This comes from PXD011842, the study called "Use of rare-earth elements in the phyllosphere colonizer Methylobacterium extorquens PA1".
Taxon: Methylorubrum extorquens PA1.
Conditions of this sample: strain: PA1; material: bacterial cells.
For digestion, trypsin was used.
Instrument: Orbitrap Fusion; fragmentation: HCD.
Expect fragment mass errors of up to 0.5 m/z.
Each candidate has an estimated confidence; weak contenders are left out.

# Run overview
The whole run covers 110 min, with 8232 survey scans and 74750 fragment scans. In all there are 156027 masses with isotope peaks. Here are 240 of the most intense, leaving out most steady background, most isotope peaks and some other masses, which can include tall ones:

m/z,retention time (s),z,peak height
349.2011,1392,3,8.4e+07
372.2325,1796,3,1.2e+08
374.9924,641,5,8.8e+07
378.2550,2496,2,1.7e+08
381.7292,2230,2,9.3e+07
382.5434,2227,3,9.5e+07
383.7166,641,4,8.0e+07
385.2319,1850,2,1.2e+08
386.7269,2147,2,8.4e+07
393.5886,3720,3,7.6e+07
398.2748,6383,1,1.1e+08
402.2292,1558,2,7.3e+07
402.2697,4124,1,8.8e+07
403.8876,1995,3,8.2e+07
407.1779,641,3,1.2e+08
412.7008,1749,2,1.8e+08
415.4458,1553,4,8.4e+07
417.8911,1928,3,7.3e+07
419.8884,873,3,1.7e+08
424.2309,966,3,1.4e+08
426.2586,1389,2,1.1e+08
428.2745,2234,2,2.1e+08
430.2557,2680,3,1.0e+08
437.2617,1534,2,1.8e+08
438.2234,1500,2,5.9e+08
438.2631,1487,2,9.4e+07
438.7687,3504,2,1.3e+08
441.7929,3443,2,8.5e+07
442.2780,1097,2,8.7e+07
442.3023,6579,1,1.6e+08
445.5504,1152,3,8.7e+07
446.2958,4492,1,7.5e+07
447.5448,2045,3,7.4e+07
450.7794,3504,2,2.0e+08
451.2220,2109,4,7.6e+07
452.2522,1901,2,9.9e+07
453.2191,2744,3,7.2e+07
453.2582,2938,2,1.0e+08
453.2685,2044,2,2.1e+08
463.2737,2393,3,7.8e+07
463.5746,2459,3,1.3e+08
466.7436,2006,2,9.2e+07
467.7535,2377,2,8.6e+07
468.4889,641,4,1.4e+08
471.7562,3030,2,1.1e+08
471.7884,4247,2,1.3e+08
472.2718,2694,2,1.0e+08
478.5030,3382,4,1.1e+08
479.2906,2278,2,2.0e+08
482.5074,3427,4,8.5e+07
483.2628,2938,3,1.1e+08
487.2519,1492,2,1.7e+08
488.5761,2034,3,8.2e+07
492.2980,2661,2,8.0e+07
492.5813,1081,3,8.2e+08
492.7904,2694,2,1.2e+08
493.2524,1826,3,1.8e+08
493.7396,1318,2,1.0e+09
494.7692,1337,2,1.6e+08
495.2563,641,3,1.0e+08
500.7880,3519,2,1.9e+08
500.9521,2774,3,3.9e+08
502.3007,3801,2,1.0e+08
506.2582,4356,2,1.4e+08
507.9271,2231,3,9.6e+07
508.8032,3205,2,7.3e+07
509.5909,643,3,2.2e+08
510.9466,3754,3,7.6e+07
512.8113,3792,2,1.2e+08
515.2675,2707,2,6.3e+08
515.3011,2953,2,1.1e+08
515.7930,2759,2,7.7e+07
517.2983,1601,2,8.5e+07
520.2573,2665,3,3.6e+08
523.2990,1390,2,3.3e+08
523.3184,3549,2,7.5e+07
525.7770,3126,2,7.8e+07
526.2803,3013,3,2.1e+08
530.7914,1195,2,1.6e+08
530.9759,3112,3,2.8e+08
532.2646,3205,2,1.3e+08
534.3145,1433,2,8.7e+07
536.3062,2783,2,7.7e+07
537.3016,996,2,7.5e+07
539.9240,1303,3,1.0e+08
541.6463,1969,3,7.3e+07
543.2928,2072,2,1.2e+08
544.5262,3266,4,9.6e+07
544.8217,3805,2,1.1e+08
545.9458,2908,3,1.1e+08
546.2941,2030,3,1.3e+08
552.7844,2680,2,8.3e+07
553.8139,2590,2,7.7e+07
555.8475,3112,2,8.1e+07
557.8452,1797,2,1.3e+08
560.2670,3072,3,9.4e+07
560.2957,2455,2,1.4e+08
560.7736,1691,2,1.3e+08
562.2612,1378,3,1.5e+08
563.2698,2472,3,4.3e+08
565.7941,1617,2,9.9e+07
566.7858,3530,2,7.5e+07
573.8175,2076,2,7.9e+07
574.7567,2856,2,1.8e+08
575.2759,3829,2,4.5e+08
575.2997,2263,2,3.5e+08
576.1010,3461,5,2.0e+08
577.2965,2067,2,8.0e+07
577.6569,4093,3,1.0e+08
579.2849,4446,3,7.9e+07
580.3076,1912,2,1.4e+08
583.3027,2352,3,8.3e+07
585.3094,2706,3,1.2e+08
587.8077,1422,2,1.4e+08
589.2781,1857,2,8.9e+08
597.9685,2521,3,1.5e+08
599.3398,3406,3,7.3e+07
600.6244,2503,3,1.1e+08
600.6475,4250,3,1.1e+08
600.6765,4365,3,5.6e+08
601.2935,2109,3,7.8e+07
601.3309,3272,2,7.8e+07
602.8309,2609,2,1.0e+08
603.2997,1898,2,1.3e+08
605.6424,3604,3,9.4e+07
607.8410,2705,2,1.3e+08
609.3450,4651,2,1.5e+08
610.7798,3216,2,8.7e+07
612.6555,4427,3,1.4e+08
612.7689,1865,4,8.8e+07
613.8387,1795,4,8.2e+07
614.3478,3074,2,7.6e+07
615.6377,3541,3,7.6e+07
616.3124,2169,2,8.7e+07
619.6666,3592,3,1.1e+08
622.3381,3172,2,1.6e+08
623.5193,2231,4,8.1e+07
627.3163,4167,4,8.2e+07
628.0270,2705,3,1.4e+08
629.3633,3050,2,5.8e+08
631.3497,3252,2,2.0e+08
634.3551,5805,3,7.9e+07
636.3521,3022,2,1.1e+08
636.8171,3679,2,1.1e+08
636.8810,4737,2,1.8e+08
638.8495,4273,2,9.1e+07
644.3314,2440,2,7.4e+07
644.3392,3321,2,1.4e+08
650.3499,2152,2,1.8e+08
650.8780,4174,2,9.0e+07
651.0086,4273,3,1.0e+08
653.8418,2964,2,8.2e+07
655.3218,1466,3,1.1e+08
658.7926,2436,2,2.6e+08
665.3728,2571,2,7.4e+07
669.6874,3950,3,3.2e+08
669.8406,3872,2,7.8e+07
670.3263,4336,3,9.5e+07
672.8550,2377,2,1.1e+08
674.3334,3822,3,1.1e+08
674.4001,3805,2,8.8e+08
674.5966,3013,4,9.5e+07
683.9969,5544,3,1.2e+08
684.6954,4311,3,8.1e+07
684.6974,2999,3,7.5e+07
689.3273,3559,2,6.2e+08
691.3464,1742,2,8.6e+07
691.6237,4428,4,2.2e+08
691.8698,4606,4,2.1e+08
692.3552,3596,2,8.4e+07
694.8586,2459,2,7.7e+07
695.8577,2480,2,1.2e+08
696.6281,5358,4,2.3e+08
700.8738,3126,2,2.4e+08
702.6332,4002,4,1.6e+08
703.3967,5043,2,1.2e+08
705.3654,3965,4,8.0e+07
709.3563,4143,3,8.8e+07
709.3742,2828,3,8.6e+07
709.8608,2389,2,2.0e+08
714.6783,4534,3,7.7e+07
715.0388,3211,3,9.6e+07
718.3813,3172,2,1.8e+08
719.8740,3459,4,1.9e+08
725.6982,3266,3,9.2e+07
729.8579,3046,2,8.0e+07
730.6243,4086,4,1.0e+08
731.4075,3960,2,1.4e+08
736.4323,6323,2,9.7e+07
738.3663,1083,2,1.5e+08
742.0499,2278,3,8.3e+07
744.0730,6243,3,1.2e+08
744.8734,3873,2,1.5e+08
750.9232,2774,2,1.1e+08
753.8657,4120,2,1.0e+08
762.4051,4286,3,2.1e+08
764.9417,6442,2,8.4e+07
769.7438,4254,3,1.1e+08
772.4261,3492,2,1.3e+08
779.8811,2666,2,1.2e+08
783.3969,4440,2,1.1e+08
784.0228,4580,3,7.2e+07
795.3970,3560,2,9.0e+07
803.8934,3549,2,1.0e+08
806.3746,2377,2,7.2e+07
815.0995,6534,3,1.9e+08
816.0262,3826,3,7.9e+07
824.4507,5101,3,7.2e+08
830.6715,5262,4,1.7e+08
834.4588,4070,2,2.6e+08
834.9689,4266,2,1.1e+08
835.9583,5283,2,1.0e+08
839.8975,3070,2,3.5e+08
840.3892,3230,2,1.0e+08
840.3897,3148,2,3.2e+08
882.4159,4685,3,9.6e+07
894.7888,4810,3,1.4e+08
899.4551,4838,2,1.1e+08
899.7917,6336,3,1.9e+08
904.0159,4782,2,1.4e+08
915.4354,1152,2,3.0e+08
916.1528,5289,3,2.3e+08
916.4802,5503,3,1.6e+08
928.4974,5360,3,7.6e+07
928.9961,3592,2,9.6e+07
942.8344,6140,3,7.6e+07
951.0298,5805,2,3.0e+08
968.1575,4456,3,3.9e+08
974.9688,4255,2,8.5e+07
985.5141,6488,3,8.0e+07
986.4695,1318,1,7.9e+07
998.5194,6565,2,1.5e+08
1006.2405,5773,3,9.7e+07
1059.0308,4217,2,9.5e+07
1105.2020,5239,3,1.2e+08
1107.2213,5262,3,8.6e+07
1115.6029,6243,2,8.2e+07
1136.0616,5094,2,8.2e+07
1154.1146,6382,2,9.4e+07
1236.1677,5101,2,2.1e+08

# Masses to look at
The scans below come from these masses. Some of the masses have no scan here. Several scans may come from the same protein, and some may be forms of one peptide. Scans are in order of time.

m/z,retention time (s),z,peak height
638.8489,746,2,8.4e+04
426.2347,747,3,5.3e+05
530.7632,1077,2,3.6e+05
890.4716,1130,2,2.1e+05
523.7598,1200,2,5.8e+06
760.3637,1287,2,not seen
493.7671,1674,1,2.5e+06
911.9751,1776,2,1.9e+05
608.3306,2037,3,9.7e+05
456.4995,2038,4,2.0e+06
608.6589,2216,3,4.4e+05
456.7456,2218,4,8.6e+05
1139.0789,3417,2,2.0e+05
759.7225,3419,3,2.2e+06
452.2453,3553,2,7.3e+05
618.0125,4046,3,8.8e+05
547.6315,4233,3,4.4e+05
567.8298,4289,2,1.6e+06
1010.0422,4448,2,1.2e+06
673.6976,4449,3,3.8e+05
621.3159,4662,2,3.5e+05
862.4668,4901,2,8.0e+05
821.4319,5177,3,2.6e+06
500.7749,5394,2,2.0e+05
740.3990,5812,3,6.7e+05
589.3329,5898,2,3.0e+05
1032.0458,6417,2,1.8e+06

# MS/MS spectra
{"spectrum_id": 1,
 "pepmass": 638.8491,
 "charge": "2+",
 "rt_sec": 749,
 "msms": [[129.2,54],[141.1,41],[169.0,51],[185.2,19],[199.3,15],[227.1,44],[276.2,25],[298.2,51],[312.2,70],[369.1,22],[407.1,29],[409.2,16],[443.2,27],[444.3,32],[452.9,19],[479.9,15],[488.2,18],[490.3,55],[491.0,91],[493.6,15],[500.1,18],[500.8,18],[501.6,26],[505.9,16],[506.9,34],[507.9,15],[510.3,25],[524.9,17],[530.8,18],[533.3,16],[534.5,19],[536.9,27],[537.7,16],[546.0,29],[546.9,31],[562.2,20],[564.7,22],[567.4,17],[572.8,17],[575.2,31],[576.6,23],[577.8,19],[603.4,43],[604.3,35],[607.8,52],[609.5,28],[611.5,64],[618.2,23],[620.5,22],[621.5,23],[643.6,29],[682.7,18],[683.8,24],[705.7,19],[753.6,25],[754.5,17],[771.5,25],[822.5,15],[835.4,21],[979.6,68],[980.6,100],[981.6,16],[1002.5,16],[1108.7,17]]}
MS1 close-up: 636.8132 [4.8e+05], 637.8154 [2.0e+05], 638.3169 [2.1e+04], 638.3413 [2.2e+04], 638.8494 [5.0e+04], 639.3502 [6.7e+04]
Identified fragments:
* 979.6 = y10
* 611.5 = y6
* 490.3 = y10^2+
* 129.2 = y1-18
* 169.0 = b2
* 298.2 = b3
* 603.4 = y12^2+
* 141.1 = a2
* 443.2 = y4
* 753.6 = y8
* 682.7 = y7
* 1108.7 = y11
* 1002.5 = b11
Candidate: APEPEAAPAPAKK, 0.98
From: Outer-membrane lipoprotein carrier protein LolA (KEC54_22675, A0AAX3WCF8, Methylorubrum extorquens)

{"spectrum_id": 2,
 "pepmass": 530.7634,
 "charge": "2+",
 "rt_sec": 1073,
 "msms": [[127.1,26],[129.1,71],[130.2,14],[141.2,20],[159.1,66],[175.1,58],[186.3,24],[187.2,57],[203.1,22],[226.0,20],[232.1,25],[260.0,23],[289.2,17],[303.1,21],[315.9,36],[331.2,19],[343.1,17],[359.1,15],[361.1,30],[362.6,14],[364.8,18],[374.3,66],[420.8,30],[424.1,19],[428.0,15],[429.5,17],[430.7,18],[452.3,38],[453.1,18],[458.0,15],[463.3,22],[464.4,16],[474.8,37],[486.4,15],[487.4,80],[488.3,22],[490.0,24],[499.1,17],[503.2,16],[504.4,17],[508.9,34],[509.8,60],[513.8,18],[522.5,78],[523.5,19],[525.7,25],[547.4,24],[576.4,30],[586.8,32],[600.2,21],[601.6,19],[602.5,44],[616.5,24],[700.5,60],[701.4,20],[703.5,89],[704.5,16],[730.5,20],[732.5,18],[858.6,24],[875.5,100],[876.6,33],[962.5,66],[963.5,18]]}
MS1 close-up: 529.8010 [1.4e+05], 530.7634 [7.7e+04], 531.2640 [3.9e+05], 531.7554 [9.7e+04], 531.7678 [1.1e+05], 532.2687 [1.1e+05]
Identified fragments:
* 700.5 = b6
* 175.1 = y1 or a2
* 602.5 = y5
* 361.1 = y3
* 232.1 = y2
* 858.6 = y7
* 203.1 = b2
* 303.1 = a3
* 730.5 = y6
* 701.4 = b6 isotope
* 331.2 = b3
* 343.1 = y3-18
Candidate: AMQQQIEGR, 0.90
From: Outer-membrane lipoprotein carrier protein LolA (KEC54_22675, A0AAX3WCF8, Methylorubrum extorquens)

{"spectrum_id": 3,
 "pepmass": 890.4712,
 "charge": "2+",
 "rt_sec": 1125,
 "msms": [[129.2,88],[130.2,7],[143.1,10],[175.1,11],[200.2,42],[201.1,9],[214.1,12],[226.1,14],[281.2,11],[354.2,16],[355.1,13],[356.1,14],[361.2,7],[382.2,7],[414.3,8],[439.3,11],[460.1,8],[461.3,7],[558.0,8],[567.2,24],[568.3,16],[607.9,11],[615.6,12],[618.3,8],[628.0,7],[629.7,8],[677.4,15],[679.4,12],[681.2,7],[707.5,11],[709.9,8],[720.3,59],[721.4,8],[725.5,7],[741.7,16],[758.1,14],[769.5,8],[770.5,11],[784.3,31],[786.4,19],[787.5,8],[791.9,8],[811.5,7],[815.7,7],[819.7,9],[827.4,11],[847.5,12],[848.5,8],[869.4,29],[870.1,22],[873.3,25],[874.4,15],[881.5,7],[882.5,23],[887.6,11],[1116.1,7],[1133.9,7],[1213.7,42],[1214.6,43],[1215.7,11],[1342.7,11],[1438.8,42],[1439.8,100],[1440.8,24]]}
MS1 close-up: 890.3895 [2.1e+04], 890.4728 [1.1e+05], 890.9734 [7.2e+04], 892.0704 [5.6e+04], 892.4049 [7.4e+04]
Identified fragments:
* 720.3 = y16^2+
* 1213.7 = y13
* 1438.8 = y16
* 784.3 = y17^2+
* 869.4 = y9-18
* 567.2 = b7
* 786.4 = y8
* 214.1 = b3
* 175.1 = y1
* 707.5 = a9
* 439.3 = b5
* 887.6 = y9
* 143.1 = b2
* 819.7 = y18^2+
* 618.3 = y6
* 787.5 = y8 isotope
* 769.5 = y8-17
* 460.1 = y4
* 881.5 = p-18^2+
Candidate: AAAKPGAPASATPAASPSTR, 0.99
From: Outer-membrane lipoprotein carrier protein LolA (KEC54_22675, A0AAX3WCF8, Methylorubrum extorquens)

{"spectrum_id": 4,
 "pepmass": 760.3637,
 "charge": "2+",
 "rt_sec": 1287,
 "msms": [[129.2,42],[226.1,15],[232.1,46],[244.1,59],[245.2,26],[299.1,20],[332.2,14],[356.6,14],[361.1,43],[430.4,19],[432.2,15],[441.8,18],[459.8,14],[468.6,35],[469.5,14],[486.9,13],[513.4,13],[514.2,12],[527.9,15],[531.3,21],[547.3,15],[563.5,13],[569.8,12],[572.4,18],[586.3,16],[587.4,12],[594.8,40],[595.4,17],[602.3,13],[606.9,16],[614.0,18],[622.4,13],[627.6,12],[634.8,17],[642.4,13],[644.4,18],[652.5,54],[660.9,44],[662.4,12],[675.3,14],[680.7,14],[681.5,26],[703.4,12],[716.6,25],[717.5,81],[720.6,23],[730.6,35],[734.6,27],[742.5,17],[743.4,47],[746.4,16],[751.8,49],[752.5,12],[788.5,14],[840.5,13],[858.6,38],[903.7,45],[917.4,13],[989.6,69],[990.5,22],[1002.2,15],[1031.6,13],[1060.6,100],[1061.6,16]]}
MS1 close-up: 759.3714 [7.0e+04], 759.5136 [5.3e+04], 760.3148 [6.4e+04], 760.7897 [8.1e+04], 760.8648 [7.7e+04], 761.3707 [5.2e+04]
Against scan 2, this peptide measures about 459.20 Da heavier. Shared peaks include scan 2's y2, y3, y5, y6 and y7. Shifted by that mass: that scan's b2 to 662.4 (b6 here).
Identified fragments:
* 1060.6 = y9
* 989.6 = y8
* 652.5 = y11^2+
* 751.8 = p-18^2+
* 232.1 = y2
* 361.1 = y3
* 594.8 = y10^2+
* 858.6 = y7
* 730.6 = y6
* 990.5 = y8 isotope
* 531.3 = b5
* 644.4 = b6-18
* 1061.6 = y9 isotope
* 432.2 = a4
* 332.2 = b3
* 840.5 = y7-18
* 513.4 = b5-18
* 602.3 = y5
* 662.4 = b6
Candidate: SEDKAMQQQIEGR, 0.99
From: Outer-membrane lipoprotein carrier protein LolA (KEC54_22675, A0AAX3WCF8, Methylorubrum extorquens)

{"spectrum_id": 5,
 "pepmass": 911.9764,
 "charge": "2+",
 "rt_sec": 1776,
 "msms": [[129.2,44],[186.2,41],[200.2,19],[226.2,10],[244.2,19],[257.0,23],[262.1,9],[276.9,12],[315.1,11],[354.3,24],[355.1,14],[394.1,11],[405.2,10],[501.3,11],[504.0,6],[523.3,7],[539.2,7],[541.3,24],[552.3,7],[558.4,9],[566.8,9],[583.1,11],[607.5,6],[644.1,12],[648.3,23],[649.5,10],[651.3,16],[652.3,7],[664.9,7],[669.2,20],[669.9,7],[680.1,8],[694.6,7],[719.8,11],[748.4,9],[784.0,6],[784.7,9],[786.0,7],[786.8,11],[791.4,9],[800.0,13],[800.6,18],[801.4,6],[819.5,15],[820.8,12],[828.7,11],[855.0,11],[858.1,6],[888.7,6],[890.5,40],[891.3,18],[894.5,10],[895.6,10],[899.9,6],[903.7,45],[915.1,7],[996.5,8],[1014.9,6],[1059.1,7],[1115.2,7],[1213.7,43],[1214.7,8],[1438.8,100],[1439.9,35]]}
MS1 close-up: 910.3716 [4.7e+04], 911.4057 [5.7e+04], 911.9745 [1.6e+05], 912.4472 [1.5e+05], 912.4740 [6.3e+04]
Identified fragments:
* 1438.8 = y16
* 1213.7 = y13
* 186.2 = b2
* 1439.9 = y16 isotope
* 257.0 = b3
* 819.5 = y18^2+
* 719.8 = y16^2+
* 855.0 = y19^2+
* 1214.7 = y13 isotope
* 523.3 = y11^2+
* 539.2 = b6
* 784.0 = y17^2+
* 607.5 = y13^2+
Candidate: (+43.01)-AAAKPGAPASATPAASPSTR, 0.30; alternatively other, 0.70
From: Outer-membrane lipoprotein carrier protein LolA (KEC54_22675, A0AAX3WCF8, Methylorubrum extorquens), if the peptide is right

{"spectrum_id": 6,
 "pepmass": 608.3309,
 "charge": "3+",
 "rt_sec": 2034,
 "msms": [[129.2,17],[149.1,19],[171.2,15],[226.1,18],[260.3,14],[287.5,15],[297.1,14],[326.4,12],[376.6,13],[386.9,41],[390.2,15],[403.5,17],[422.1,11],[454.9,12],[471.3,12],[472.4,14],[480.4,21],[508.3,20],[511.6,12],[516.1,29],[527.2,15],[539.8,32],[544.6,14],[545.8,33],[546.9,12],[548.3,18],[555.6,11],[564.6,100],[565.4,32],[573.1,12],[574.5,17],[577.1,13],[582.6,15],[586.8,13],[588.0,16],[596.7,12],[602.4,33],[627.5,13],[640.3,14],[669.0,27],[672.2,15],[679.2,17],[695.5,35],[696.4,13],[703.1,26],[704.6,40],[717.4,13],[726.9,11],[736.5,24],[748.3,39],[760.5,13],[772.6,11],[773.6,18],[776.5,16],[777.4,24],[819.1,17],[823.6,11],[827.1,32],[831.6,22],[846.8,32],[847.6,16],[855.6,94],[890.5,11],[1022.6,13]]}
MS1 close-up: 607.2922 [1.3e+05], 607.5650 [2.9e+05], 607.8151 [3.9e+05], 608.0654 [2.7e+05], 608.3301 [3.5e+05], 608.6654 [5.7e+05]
Identified fragments:
* 564.6 = b12^2+
* 855.6 = y17^2+
* 704.6 = y13^2+
* 748.3 = y14^2+
* 695.5 = y6
* 602.4 = p-18^3+
* 827.1 = y16^2+
* 669.0 = y12^2+
* 129.2 = y1-18
* 776.5 = y15^2+
* 527.2 = y9^2+
* 171.2 = b2
* 260.3 = y2
* 640.3 = b8-18
* 696.4 = y6 isotope
* 823.6 = y7
Candidate: IGTGSANGLNDKLNAHLK, 0.99
From: YceI family protein (KEC54_04830, A0AAX3WHC0, Methylorubrum extorquens)

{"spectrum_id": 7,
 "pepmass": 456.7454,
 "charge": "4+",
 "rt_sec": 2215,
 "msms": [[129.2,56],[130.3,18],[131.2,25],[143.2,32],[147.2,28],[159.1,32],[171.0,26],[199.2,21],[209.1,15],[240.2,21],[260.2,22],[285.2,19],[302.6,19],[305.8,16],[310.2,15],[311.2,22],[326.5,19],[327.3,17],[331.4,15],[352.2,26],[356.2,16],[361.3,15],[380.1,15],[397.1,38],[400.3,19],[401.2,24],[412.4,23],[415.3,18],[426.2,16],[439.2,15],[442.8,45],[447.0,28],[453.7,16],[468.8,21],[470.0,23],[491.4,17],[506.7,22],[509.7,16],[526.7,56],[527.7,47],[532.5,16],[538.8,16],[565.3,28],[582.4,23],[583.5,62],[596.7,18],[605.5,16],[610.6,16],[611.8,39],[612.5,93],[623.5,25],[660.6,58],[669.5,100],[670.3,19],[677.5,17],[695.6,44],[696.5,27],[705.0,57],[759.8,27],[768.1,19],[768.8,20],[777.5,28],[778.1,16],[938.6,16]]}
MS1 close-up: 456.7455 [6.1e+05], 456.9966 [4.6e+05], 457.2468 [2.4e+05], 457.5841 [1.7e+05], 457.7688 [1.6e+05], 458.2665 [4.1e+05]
Against scan 6, this peptide measures about 0.98 Da heavier. Shared peaks include scan 6's b2, y2, y6, y9^2+, y12^2+ and y13^2+.
Identified fragments:
* 669.5 = y12^2+
* 583.5 = y10^2+
* 705.0 = y13^2+
* 526.7 = y9^2+
* 695.6 = y6
* 611.8 = y11^2+
* 397.1 = y3
* 143.2 = a2
* 147.2 = y1
* 565.3 = b12^2+ or y5-17
* 171.0 = b2
* 470.0 = y8^2+
* 412.4 = y7^2+
* 582.4 = y5
* 260.2 = y2
* 311.2 = b4-18
* 938.6 = y8
Candidate: IGTGSAN(+0.98)GLNDKLNAHLK, 0.95
From: YceI family protein (KEC54_04830, A0AAX3WHC0, Methylorubrum extorquens)

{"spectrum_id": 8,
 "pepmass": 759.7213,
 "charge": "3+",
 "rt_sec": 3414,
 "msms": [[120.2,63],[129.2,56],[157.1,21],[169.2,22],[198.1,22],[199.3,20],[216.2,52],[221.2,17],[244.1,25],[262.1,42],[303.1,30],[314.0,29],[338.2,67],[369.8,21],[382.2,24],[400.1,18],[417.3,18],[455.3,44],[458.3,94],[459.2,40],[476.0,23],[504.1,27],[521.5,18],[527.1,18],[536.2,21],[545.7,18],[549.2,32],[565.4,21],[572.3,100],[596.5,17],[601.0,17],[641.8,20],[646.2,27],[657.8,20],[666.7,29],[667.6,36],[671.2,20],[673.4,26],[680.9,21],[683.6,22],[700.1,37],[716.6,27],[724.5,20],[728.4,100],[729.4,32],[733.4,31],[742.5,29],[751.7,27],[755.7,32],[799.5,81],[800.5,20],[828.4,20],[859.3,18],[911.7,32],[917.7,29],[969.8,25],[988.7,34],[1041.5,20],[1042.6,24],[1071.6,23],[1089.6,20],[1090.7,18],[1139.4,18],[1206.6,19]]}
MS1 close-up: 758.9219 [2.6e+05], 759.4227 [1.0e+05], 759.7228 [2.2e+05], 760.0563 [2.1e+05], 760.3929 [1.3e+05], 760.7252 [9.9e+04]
Identified fragments:
* 728.4 = y7
* 572.3 = y5
* 458.3 = y4
* 799.5 = y8
* 120.2 = imm(F)
* 129.2 = a2 or y1-18
* 216.2 = a3
* 262.1 = y2
* 459.2 = y4 isotope
* 988.7 = b10
* 729.4 = y7 isotope
* 244.1 = b3
* 1071.6 = b11-18
* 157.1 = b2
* 680.9 = y13^2+
* 800.5 = y8 isotope
* 1089.6 = b11
* 1041.5 = y10
* 545.7 = b11^2+
* 521.5 = y10^2+
Candidate: GVSKPVSFDATFNQAGVNPVDK, 0.99
From: YceI family protein (KEC54_04830, A0AAX3WHC0, Methylorubrum extorquens)

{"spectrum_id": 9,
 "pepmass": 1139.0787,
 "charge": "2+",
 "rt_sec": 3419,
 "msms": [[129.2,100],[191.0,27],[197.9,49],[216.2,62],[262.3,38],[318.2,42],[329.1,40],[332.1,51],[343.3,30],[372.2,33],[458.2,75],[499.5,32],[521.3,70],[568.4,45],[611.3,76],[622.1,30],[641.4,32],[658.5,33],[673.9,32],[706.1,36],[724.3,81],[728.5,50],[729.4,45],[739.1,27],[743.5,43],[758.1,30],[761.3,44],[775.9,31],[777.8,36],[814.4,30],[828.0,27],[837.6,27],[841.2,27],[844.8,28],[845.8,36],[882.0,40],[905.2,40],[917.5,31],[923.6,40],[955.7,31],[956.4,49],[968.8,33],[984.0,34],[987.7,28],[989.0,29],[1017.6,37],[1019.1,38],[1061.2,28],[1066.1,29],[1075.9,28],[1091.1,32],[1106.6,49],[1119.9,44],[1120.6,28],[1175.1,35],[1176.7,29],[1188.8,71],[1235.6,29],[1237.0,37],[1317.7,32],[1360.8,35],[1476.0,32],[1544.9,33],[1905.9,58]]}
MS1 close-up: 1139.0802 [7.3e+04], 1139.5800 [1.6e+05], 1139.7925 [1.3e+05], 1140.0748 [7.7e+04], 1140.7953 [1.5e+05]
Same neutral mass as scan 8, in a different charge state and at about the same time. Recurring here: that scan's y2, y4 and y7.
Identified fragments:
* 129.2 = a2
* 458.2 = y4
* 1188.8 = y11
* 216.2 = a3
* 1905.9 = y18
* 728.5 = y7
* 568.4 = b6
* 905.2 = y17^2+
* 262.3 = y2
* 1017.6 = y19^2+
* 1360.8 = y13
* 372.2 = b4
* 1476.0 = y14
* 917.5 = b9
* 343.3 = y3-18
* 1066.1 = b21^2+
* 844.8 = b17-18^2+
* 1061.2 = y20^2+
Candidate: GVSKPVSFDATFNQAGVNPVDK, 0.99
From: YceI family protein (KEC54_04830, A0AAX3WHC0, Methylorubrum extorquens)

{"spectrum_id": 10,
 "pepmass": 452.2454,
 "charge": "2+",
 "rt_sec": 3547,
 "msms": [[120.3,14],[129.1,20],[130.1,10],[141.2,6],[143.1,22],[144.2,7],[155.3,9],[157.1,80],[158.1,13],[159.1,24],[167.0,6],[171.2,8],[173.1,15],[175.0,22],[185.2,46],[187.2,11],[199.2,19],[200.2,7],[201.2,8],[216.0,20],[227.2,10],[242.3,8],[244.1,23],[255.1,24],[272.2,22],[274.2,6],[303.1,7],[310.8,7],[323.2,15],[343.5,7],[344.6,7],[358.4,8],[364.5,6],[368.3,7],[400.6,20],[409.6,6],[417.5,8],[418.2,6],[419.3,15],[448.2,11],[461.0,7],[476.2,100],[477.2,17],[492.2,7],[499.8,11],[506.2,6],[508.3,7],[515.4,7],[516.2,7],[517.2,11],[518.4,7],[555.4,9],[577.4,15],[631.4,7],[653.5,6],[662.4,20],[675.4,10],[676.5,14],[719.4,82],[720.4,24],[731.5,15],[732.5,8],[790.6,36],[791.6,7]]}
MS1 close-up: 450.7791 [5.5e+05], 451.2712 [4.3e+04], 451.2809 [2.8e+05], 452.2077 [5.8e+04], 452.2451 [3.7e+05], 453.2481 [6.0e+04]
Identified fragments:
* 476.2 = y4
* 719.4 = y6
* 157.1 = a2
* 185.2 = b2
* 790.6 = y7
* 159.1 = imm(W)
* 720.4 = y6 isotope
* 272.2 = y2
* 662.4 = y5
* 477.2 = y4 isotope
* 419.3 = y3
* 120.3 = imm(F)
* 242.3 = b3
* 791.6 = y7 isotope
Candidate: LAGWGFPR, 0.99
From: dUTP diphosphatase (Mchl_1803, B7KUG1, Methylorubrum extorquens)

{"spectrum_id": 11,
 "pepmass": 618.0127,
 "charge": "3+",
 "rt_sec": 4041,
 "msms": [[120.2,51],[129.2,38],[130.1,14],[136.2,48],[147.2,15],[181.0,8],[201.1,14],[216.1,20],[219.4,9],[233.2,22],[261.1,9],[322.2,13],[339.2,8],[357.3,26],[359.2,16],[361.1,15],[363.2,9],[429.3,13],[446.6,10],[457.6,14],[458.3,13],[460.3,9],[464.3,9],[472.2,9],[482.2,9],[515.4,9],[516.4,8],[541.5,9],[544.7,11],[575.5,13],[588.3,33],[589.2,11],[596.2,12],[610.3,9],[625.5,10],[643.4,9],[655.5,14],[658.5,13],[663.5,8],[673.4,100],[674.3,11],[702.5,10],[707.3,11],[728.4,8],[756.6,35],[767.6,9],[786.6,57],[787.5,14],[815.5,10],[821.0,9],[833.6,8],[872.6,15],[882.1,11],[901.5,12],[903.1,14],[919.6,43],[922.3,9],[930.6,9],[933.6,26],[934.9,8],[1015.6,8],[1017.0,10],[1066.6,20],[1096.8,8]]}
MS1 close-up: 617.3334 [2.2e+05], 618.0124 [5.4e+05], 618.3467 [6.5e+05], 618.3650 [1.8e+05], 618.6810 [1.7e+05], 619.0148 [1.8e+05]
Identified fragments:
* 673.4 = y6
* 786.6 = y7
* 120.2 = imm(F)
* 136.2 = imm(Y)
* 919.6 = b8
* 129.2 = y1-18
* 756.6 = b7
* 357.3 = y3
* 933.6 = y8
* 1066.6 = b9
* 147.2 = y1
* 787.5 = y7 isotope
* 322.2 = b6^2+
* 458.3 = y4
* 674.3 = y6 isotope
* 460.3 = b8^2+
* 643.4 = b6
* 1096.8 = y9
* 728.4 = a7
Candidate: KLGTQDLYFISQTPLK, 0.99
From: Outer-membrane lipoprotein carrier protein LolA (KEC54_22675, A0AAX3WCF8, Methylorubrum extorquens)

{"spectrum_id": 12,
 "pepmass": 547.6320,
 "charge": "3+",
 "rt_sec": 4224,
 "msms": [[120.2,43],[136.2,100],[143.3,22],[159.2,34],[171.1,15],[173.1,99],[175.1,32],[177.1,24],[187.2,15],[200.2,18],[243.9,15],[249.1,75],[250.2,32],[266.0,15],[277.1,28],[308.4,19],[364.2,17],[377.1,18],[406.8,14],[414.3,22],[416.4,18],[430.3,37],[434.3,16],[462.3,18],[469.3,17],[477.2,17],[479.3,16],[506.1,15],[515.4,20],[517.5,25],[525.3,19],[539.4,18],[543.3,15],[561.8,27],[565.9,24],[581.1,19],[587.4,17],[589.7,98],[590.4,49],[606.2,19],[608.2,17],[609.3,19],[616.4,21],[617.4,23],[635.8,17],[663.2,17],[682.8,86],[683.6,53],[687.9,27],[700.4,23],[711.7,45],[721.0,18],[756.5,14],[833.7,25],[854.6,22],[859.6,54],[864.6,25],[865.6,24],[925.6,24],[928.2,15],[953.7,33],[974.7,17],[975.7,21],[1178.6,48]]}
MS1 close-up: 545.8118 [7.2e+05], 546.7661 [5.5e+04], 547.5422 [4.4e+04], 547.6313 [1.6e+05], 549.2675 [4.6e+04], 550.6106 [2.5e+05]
Identified fragments:
* 136.2 = imm(Y)
* 589.7 = y10^2+
* 682.8 = y12^2+
* 249.1 = a2
* 859.6 = y7
* 1178.6 = y10
* 120.2 = imm(F)
* 430.3 = y7^2+
* 159.2 = imm(W)
* 175.1 = y1
* 277.1 = b2
* 616.4 = y5
* 515.4 = y4
* 416.4 = y3
* 364.2 = b3
* 974.7 = y8
Candidate: IYSVGFDGWTVIKR, 0.99
From: YceI family protein (KEC54_04830, A0AAX3WHC0, Methylorubrum extorquens)

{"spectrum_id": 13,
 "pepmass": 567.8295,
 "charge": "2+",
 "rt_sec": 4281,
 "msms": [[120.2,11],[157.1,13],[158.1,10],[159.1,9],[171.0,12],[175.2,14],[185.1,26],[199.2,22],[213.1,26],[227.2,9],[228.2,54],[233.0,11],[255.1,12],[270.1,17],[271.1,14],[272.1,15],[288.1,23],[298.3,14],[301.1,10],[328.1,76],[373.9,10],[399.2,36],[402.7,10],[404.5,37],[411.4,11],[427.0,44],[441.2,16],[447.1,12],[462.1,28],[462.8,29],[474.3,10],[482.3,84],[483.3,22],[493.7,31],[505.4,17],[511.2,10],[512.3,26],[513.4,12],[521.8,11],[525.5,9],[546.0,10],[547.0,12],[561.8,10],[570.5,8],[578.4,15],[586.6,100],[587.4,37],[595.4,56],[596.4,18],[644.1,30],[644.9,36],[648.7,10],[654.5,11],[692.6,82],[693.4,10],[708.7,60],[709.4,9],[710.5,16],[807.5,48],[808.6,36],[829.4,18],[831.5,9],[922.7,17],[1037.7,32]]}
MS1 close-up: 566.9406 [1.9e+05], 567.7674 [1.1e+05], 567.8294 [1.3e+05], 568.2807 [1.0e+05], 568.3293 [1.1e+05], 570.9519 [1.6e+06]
Identified fragments:
* 482.3 = y4
* 328.1 = b3
* 595.4 = y5
* 807.5 = y7
* 427.0 = b4
* 404.5 = y7^2+
* 399.2 = a4
* 1037.7 = y9
* 185.1 = a2
* 213.1 = b2
* 512.3 = a5
* 483.3 = y4 isotope
* 596.4 = y5 isotope
* 922.7 = y8
* 272.1 = y2
* 298.3 = y5^2+
* 175.2 = y1
* 157.1 = y1-18
* 255.1 = y2-17
Candidate: PDDVLLPLPR, 0.99
From: Probable nicotinate-nucleotide pyrophosphorylase [carboxylating] (KEC54_14915, A0AAX3WCG0, Methylorubrum extorquens)

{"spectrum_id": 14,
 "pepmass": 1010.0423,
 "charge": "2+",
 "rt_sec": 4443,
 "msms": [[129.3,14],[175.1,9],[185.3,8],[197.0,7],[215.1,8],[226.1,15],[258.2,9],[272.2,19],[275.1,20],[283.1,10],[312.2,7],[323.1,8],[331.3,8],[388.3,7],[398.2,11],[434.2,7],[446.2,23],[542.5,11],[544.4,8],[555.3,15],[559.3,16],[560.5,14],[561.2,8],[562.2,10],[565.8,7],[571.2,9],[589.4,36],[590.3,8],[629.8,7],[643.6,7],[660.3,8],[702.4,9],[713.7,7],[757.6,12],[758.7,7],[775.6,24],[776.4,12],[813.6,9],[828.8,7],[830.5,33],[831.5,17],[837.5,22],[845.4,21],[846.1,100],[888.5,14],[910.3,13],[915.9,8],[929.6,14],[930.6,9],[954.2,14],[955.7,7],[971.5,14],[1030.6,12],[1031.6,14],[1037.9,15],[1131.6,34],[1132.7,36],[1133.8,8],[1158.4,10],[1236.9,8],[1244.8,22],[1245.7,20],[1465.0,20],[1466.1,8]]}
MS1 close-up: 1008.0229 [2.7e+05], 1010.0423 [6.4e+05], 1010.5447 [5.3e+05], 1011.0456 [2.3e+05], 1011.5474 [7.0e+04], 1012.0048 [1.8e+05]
Identified fragments:
* 589.4 = y5
* 1131.6 = y10
* 830.5 = y7
* 775.6 = b7
* 1244.8 = y11
* 1245.7 = y11 isotope
* 1465.0 = y13
* 275.1 = y2
* 831.5 = y7 isotope
* 555.3 = b5
* 888.5 = b8
* 929.6 = y8
* 971.5 = b9-18
* 757.6 = b7-18
* 776.4 = b7 isotope
* 1030.6 = y9
* 702.4 = y6
* 258.2 = y2-17
* 813.6 = y7-17
* 930.6 = y8 isotope
* 1466.1 = y13 isotope
* 590.3 = y5 isotope
* 758.7 = b7-18 isotope
* 312.2 = b3-18
* 388.3 = y3
Candidate: ITDPQGYLTTVQLSNLQK, 0.99
From: Outer-membrane lipoprotein carrier protein LolA (KEC54_22675, A0AAX3WCF8, Methylorubrum extorquens)

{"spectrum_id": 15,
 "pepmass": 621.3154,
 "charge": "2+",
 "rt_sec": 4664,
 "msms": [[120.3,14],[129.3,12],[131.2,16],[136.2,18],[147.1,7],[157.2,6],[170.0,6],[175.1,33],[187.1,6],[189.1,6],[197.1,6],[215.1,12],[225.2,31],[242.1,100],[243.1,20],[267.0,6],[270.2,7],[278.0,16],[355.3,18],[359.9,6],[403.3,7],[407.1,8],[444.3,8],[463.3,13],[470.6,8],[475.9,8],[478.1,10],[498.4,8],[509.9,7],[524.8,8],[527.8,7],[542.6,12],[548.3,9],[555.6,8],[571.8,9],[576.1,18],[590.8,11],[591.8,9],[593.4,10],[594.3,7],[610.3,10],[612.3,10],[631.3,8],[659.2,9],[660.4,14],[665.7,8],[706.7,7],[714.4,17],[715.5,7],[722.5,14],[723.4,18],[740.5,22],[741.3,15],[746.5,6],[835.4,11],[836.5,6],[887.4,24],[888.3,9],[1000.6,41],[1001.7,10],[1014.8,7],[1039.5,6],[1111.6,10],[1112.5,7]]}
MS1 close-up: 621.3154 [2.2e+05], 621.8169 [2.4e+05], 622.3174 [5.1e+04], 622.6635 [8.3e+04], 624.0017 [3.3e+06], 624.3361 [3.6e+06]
Identified fragments:
* 242.1 = b2
* 1000.6 = y8
* 225.2 = b2-17
* 887.4 = y7
* 740.5 = y6
* 723.4 = y6-17
* 355.3 = b3
* 278.0 = y2
* 120.3 = imm(F)
* 129.3 = y1-18
* 835.4 = b7
* 612.3 = p-18^2+
* 478.1 = y4
* 1111.6 = y9-17
* 593.4 = y5
* 1001.7 = y8 isotope
* 888.3 = y7 isotope
* 444.3 = y7^2+
* 407.1 = y3
* 631.3 = b5-18
* 1112.5 = y9-17 isotope
* 147.1 = y1
* 836.5 = b7 isotope
* 746.5 = b6-18
Candidate: IQLFFDAEMK, 0.99
From: Outer-membrane lipoprotein carrier protein LolA (KEC54_22675, A0AAX3WCF8, Methylorubrum extorquens)

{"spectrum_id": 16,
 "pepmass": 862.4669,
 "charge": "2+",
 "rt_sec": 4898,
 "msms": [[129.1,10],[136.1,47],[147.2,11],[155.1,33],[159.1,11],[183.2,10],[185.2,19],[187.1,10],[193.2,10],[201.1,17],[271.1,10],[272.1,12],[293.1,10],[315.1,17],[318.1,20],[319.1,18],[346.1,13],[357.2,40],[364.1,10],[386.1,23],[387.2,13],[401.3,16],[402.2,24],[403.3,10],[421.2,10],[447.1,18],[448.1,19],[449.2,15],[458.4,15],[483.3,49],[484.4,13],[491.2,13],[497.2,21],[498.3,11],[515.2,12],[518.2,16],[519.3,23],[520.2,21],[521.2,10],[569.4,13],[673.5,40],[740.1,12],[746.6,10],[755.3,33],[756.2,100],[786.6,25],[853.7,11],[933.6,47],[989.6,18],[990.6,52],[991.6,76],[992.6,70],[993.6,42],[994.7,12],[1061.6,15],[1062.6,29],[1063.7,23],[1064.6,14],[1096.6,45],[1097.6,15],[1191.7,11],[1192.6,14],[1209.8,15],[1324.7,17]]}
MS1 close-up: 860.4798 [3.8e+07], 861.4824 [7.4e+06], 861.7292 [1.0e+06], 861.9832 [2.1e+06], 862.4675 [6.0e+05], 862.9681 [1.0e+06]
Against scan 11, this peptide measures about 128.10 Da lighter. Shared peaks include that scan's y1, y3, y4, y6, y7, y8 and y9. Moved by the same mass: that scan's b6 to 515.2 (b5 here).
Identified fragments:
* 933.6 = y8
* 136.1 = imm(Y)
* 1096.6 = y9
* 673.5 = y6
* 357.2 = y3
* 786.6 = y7
* 497.2 = b5-18
* 1324.7 = y11
* 1209.8 = y10
* 1097.6 = y9 isotope
* 458.4 = y4
* 569.4 = y5-17
* 272.1 = b3
* 515.2 = b5
* 147.2 = y1
* 853.7 = p-18^2+
* 129.1 = y1-18
Candidate: LGTQDLYFISQTPLK, 0.99
From: Outer-membrane lipoprotein carrier protein LolA (KEC54_22675, A0AAX3WCF8, Methylorubrum extorquens)

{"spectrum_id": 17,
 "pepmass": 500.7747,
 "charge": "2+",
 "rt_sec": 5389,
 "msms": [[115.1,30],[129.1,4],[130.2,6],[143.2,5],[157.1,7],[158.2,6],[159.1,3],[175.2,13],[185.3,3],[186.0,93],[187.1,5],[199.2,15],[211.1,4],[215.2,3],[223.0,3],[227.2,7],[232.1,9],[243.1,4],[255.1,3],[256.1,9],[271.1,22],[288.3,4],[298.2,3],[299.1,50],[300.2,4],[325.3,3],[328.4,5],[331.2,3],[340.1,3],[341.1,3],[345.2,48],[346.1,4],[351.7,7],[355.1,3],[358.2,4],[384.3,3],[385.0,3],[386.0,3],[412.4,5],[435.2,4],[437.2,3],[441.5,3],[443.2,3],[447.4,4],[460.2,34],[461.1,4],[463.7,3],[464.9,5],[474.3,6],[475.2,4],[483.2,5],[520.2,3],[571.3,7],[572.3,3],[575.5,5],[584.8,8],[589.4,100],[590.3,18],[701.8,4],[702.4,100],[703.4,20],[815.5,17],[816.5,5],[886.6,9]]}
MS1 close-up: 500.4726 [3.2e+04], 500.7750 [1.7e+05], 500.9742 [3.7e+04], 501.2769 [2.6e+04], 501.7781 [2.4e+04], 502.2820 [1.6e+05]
Identified fragments:
* 702.4 = y6
* 589.4 = y5
* 186.0 = b2
* 299.1 = b3
* 345.2 = y3
* 460.2 = y4
* 115.1 = b1
* 271.1 = a3
* 703.4 = y6 isotope
* 590.3 = y5 isotope
* 815.5 = y7
* 175.2 = y1
* 232.1 = y2
* 886.6 = y8
* 157.1 = y1-18
* 571.3 = y5-18
* 816.5 = y7 isotope
* 412.4 = b4
* 461.1 = y4 isotope
* 215.2 = y2-17
* 443.2 = y4-17
Candidate: (+43.01)-AALLEDLGR, 0.90
From: Probable nicotinate-nucleotide pyrophosphorylase [carboxylating] (KEC54_14915, A0AAX3WCG0, Methylorubrum extorquens)

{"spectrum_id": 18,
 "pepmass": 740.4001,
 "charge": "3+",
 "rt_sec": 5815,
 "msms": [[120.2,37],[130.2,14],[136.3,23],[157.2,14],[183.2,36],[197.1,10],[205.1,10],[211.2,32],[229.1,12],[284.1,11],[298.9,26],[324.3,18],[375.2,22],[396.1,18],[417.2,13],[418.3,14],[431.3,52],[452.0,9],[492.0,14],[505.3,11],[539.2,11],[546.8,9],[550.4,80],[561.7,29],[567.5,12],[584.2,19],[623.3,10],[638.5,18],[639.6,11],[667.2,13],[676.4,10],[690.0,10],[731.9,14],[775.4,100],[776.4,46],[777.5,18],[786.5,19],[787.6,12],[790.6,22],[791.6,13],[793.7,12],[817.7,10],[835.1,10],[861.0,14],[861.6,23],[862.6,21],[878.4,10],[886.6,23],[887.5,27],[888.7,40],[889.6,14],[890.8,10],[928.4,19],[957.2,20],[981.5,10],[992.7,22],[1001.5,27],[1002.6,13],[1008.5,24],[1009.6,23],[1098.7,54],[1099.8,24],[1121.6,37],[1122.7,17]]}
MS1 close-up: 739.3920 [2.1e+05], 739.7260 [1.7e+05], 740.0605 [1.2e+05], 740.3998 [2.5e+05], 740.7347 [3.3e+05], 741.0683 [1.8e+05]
Identified fragments:
* 775.4 = y7
* 1098.7 = y10
* 431.3 = b8^2+
* 776.4 = y7 isotope
* 888.7 = y8
* 120.2 = imm(F)
* 1121.6 = b10
* 561.7 = b10^2+
* 1001.5 = y9
* 1008.5 = b9
* 1099.8 = y10 isotope
* 861.6 = b8
* 375.2 = y3
* 1122.7 = b10 isotope
* 157.2 = y1-18
* 889.6 = y8 isotope
* 1002.6 = y9 isotope
* 676.4 = b6
Candidate: RSEFGVNAFLPLLGDEVSLR, 0.90
From: YceI family protein (KEC54_04830, A0AAX3WHC0, Methylorubrum extorquens)

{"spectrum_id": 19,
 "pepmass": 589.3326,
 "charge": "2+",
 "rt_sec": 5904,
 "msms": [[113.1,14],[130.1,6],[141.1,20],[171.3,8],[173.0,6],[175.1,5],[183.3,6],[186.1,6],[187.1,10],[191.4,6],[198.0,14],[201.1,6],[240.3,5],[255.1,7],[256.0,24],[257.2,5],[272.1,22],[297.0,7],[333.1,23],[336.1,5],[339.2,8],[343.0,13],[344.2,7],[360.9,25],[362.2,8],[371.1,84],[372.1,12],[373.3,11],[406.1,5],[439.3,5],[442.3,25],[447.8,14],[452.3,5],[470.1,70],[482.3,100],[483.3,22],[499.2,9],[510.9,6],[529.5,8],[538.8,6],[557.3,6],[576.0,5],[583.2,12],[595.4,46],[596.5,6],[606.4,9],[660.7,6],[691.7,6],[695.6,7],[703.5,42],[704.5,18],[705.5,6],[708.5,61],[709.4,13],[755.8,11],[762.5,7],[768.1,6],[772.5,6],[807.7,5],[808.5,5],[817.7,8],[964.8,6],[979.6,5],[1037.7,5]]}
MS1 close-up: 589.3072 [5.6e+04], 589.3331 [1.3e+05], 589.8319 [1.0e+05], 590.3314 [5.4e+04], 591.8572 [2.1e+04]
Relative to scan 13, the neutral mass is about 43.01 Da heavier. Shared peaks include scan 13's y1, y2, y4, y5 and y9. Shifted by that mass: that scan's b2 to 256.0, b3 to 371.1, b4 to 470.1.
Identified fragments:
* 482.3 = y4
* 371.1 = b3
* 470.1 = b4
* 708.5 = y6
* 595.4 = y5
* 442.3 = a4
* 256.0 = b2
* 483.3 = y4 isotope
* 272.1 = y2
* 141.1 = b1
* 113.1 = a1
* 709.4 = y6 isotope
* 343.0 = a3
* 583.2 = b5
* 372.1 = b3 isotope
* 255.1 = y2-17
* 596.5 = y5 isotope
* 175.1 = y1
* 1037.7 = y9
Candidate: (+43.01)-PDDVLLPLPR, 0.90
From: Probable nicotinate-nucleotide pyrophosphorylase [carboxylating] (KEC54_14915, A0AAX3WCG0, Methylorubrum extorquens)

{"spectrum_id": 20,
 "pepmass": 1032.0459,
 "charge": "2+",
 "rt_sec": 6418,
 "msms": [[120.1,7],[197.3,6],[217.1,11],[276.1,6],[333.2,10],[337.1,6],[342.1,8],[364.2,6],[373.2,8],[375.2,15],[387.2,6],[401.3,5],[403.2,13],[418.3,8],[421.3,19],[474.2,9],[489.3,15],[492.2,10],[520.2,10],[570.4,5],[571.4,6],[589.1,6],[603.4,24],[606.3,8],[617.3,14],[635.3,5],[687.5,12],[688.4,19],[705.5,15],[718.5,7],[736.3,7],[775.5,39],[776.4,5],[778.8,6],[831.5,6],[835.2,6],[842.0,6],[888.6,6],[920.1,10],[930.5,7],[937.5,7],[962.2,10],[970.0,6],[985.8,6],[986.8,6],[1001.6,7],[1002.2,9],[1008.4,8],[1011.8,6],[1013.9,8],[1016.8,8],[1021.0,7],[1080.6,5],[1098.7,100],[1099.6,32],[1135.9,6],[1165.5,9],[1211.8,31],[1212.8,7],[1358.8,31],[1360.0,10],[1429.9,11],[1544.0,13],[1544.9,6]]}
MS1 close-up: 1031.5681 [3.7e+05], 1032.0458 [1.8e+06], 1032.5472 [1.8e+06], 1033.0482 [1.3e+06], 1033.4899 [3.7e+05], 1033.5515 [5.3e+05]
Relative to scan 18, this peptide measures about 156.10 Da lighter. Shared peaks include that scan's y3, y7, y8, y9 and y10. Moved by the same mass: scan 18's b6 to 520.2 (b5 here), b8 to 705.5 (b7 here).
Identified fragments:
* 1098.7 = y10
* 775.5 = y7
* 1099.6 = y10 isotope
* 1211.8 = y11
* 1358.8 = y12
* 603.4 = y5
* 421.3 = b4
* 688.4 = b7-17
* 705.5 = b7
* 375.2 = y3
* 617.3 = b6-17
* 403.2 = b4-18
* 1544.0 = y14
* 1429.9 = y13
* 217.1 = b2
* 1360.0 = y12 isotope
* 492.2 = a5
* 520.2 = b5
* 474.2 = y4
* 606.3 = a6
* 1212.8 = y11 isotope
* 718.5 = y6
* 120.1 = imm(F)
* 937.5 = a9
* 1001.6 = y9
* 364.2 = b3
* 1544.9 = y14 isotope
* 888.6 = y8
* 776.4 = y7 isotope
* 1080.6 = y10-18
Candidate: SEFGVNAFLPLLGDEVSLR, 0.99
From: YceI family protein (KEC54_04830, A0AAX3WHC0, Methylorubrum extorquens)

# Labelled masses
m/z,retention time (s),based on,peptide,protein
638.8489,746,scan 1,APEPEAAPAPAKK,Outer-membrane lipoprotein carrier protein LolA (A0AAX3WCF8)
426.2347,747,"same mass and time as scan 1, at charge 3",APEPEAAPAPAKK,Outer-membrane lipoprotein carrier protein LolA (A0AAX3WCF8)
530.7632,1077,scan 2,AMQQQIEGR,Outer-membrane lipoprotein carrier protein LolA (A0AAX3WCF8)
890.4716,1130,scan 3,AAAKPGAPASATPAASPSTR,Outer-membrane lipoprotein carrier protein LolA (A0AAX3WCF8)
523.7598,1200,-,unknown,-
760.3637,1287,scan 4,SEDKAMQQQIEGR,Outer-membrane lipoprotein carrier protein LolA (A0AAX3WCF8)
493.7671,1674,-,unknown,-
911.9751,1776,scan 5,(+43.01)-AAAKPGAPASATPAASPSTR (only a guess),"Outer-membrane lipoprotein carrier protein LolA (A0AAX3WCF8), if the peptide is right"
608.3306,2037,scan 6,IGTGSANGLNDKLNAHLK,YceI family protein (A0AAX3WHC0)
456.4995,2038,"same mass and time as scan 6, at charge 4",IGTGSANGLNDKLNAHLK,YceI family protein (A0AAX3WHC0)
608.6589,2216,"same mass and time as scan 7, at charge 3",IGTGSAN(+0.98)GLNDKLNAHLK,YceI family protein (A0AAX3WHC0)
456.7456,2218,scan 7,IGTGSAN(+0.98)GLNDKLNAHLK,YceI family protein (A0AAX3WHC0)
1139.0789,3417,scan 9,GVSKPVSFDATFNQAGVNPVDK,YceI family protein (A0AAX3WHC0)
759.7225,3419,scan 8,GVSKPVSFDATFNQAGVNPVDK,YceI family protein (A0AAX3WHC0)
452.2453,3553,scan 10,LAGWGFPR,dUTP diphosphatase (B7KUG1)
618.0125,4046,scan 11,KLGTQDLYFISQTPLK,Outer-membrane lipoprotein carrier protein LolA (A0AAX3WCF8)
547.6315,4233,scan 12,IYSVGFDGWTVIKR,YceI family protein (A0AAX3WHC0)
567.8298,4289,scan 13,PDDVLLPLPR,Probable nicotinate-nucleotide pyrophosphorylase [carboxylating] (A0AAX3WCG0)
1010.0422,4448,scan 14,ITDPQGYLTTVQLSNLQK,Outer-membrane lipoprotein carrier protein LolA (A0AAX3WCF8)
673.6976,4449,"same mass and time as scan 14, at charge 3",ITDPQGYLTTVQLSNLQK,Outer-membrane lipoprotein carrier protein LolA (A0AAX3WCF8)
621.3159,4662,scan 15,IQLFFDAEMK,Outer-membrane lipoprotein carrier protein LolA (A0AAX3WCF8)
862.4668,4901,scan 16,LGTQDLYFISQTPLK,Outer-membrane lipoprotein carrier protein LolA (A0AAX3WCF8)
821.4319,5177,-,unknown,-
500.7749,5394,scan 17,(+43.01)-AALLEDLGR,Probable nicotinate-nucleotide pyrophosphorylase [carboxylating] (A0AAX3WCG0)
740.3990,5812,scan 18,RSEFGVNAFLPLLGDEVSLR,YceI family protein (A0AAX3WHC0)
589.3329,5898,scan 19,(+43.01)-PDDVLLPLPR,Probable nicotinate-nucleotide pyrophosphorylase [carboxylating] (A0AAX3WCG0)
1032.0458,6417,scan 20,SEFGVNAFLPLLGDEVSLR,YceI family protein (A0AAX3WHC0)

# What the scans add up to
- Scans 1, 2, 3, 4, 11, 14, 15 and 16: 8 peptides of Outer-membrane lipoprotein carrier protein LolA (KEC54_22675, A0AAX3WCF8, Methylorubrum extorquens). These scans cover residues 50-62, 91-110, 196-211, 252-261, 268-285 and 301-313 of its 315 residues. Scan 5 may belong here too.
- Scans 6, 7, 8, 9, 12, 18 and 20: 5 peptides of YceI family protein (KEC54_04830, A0AAX3WHC0, Methylorubrum extorquens). These scans cover residues 96-113 and 151-205 of its 213 residues.
- Scans 13, 17 and 19: 2 peptides of Probable nicotinate-nucleotide pyrophosphorylase [carboxylating] (KEC54_14915, A0AAX3WCG0, Methylorubrum extorquens). These scans cover residues 2-11 and 20-28 of its 286 residues.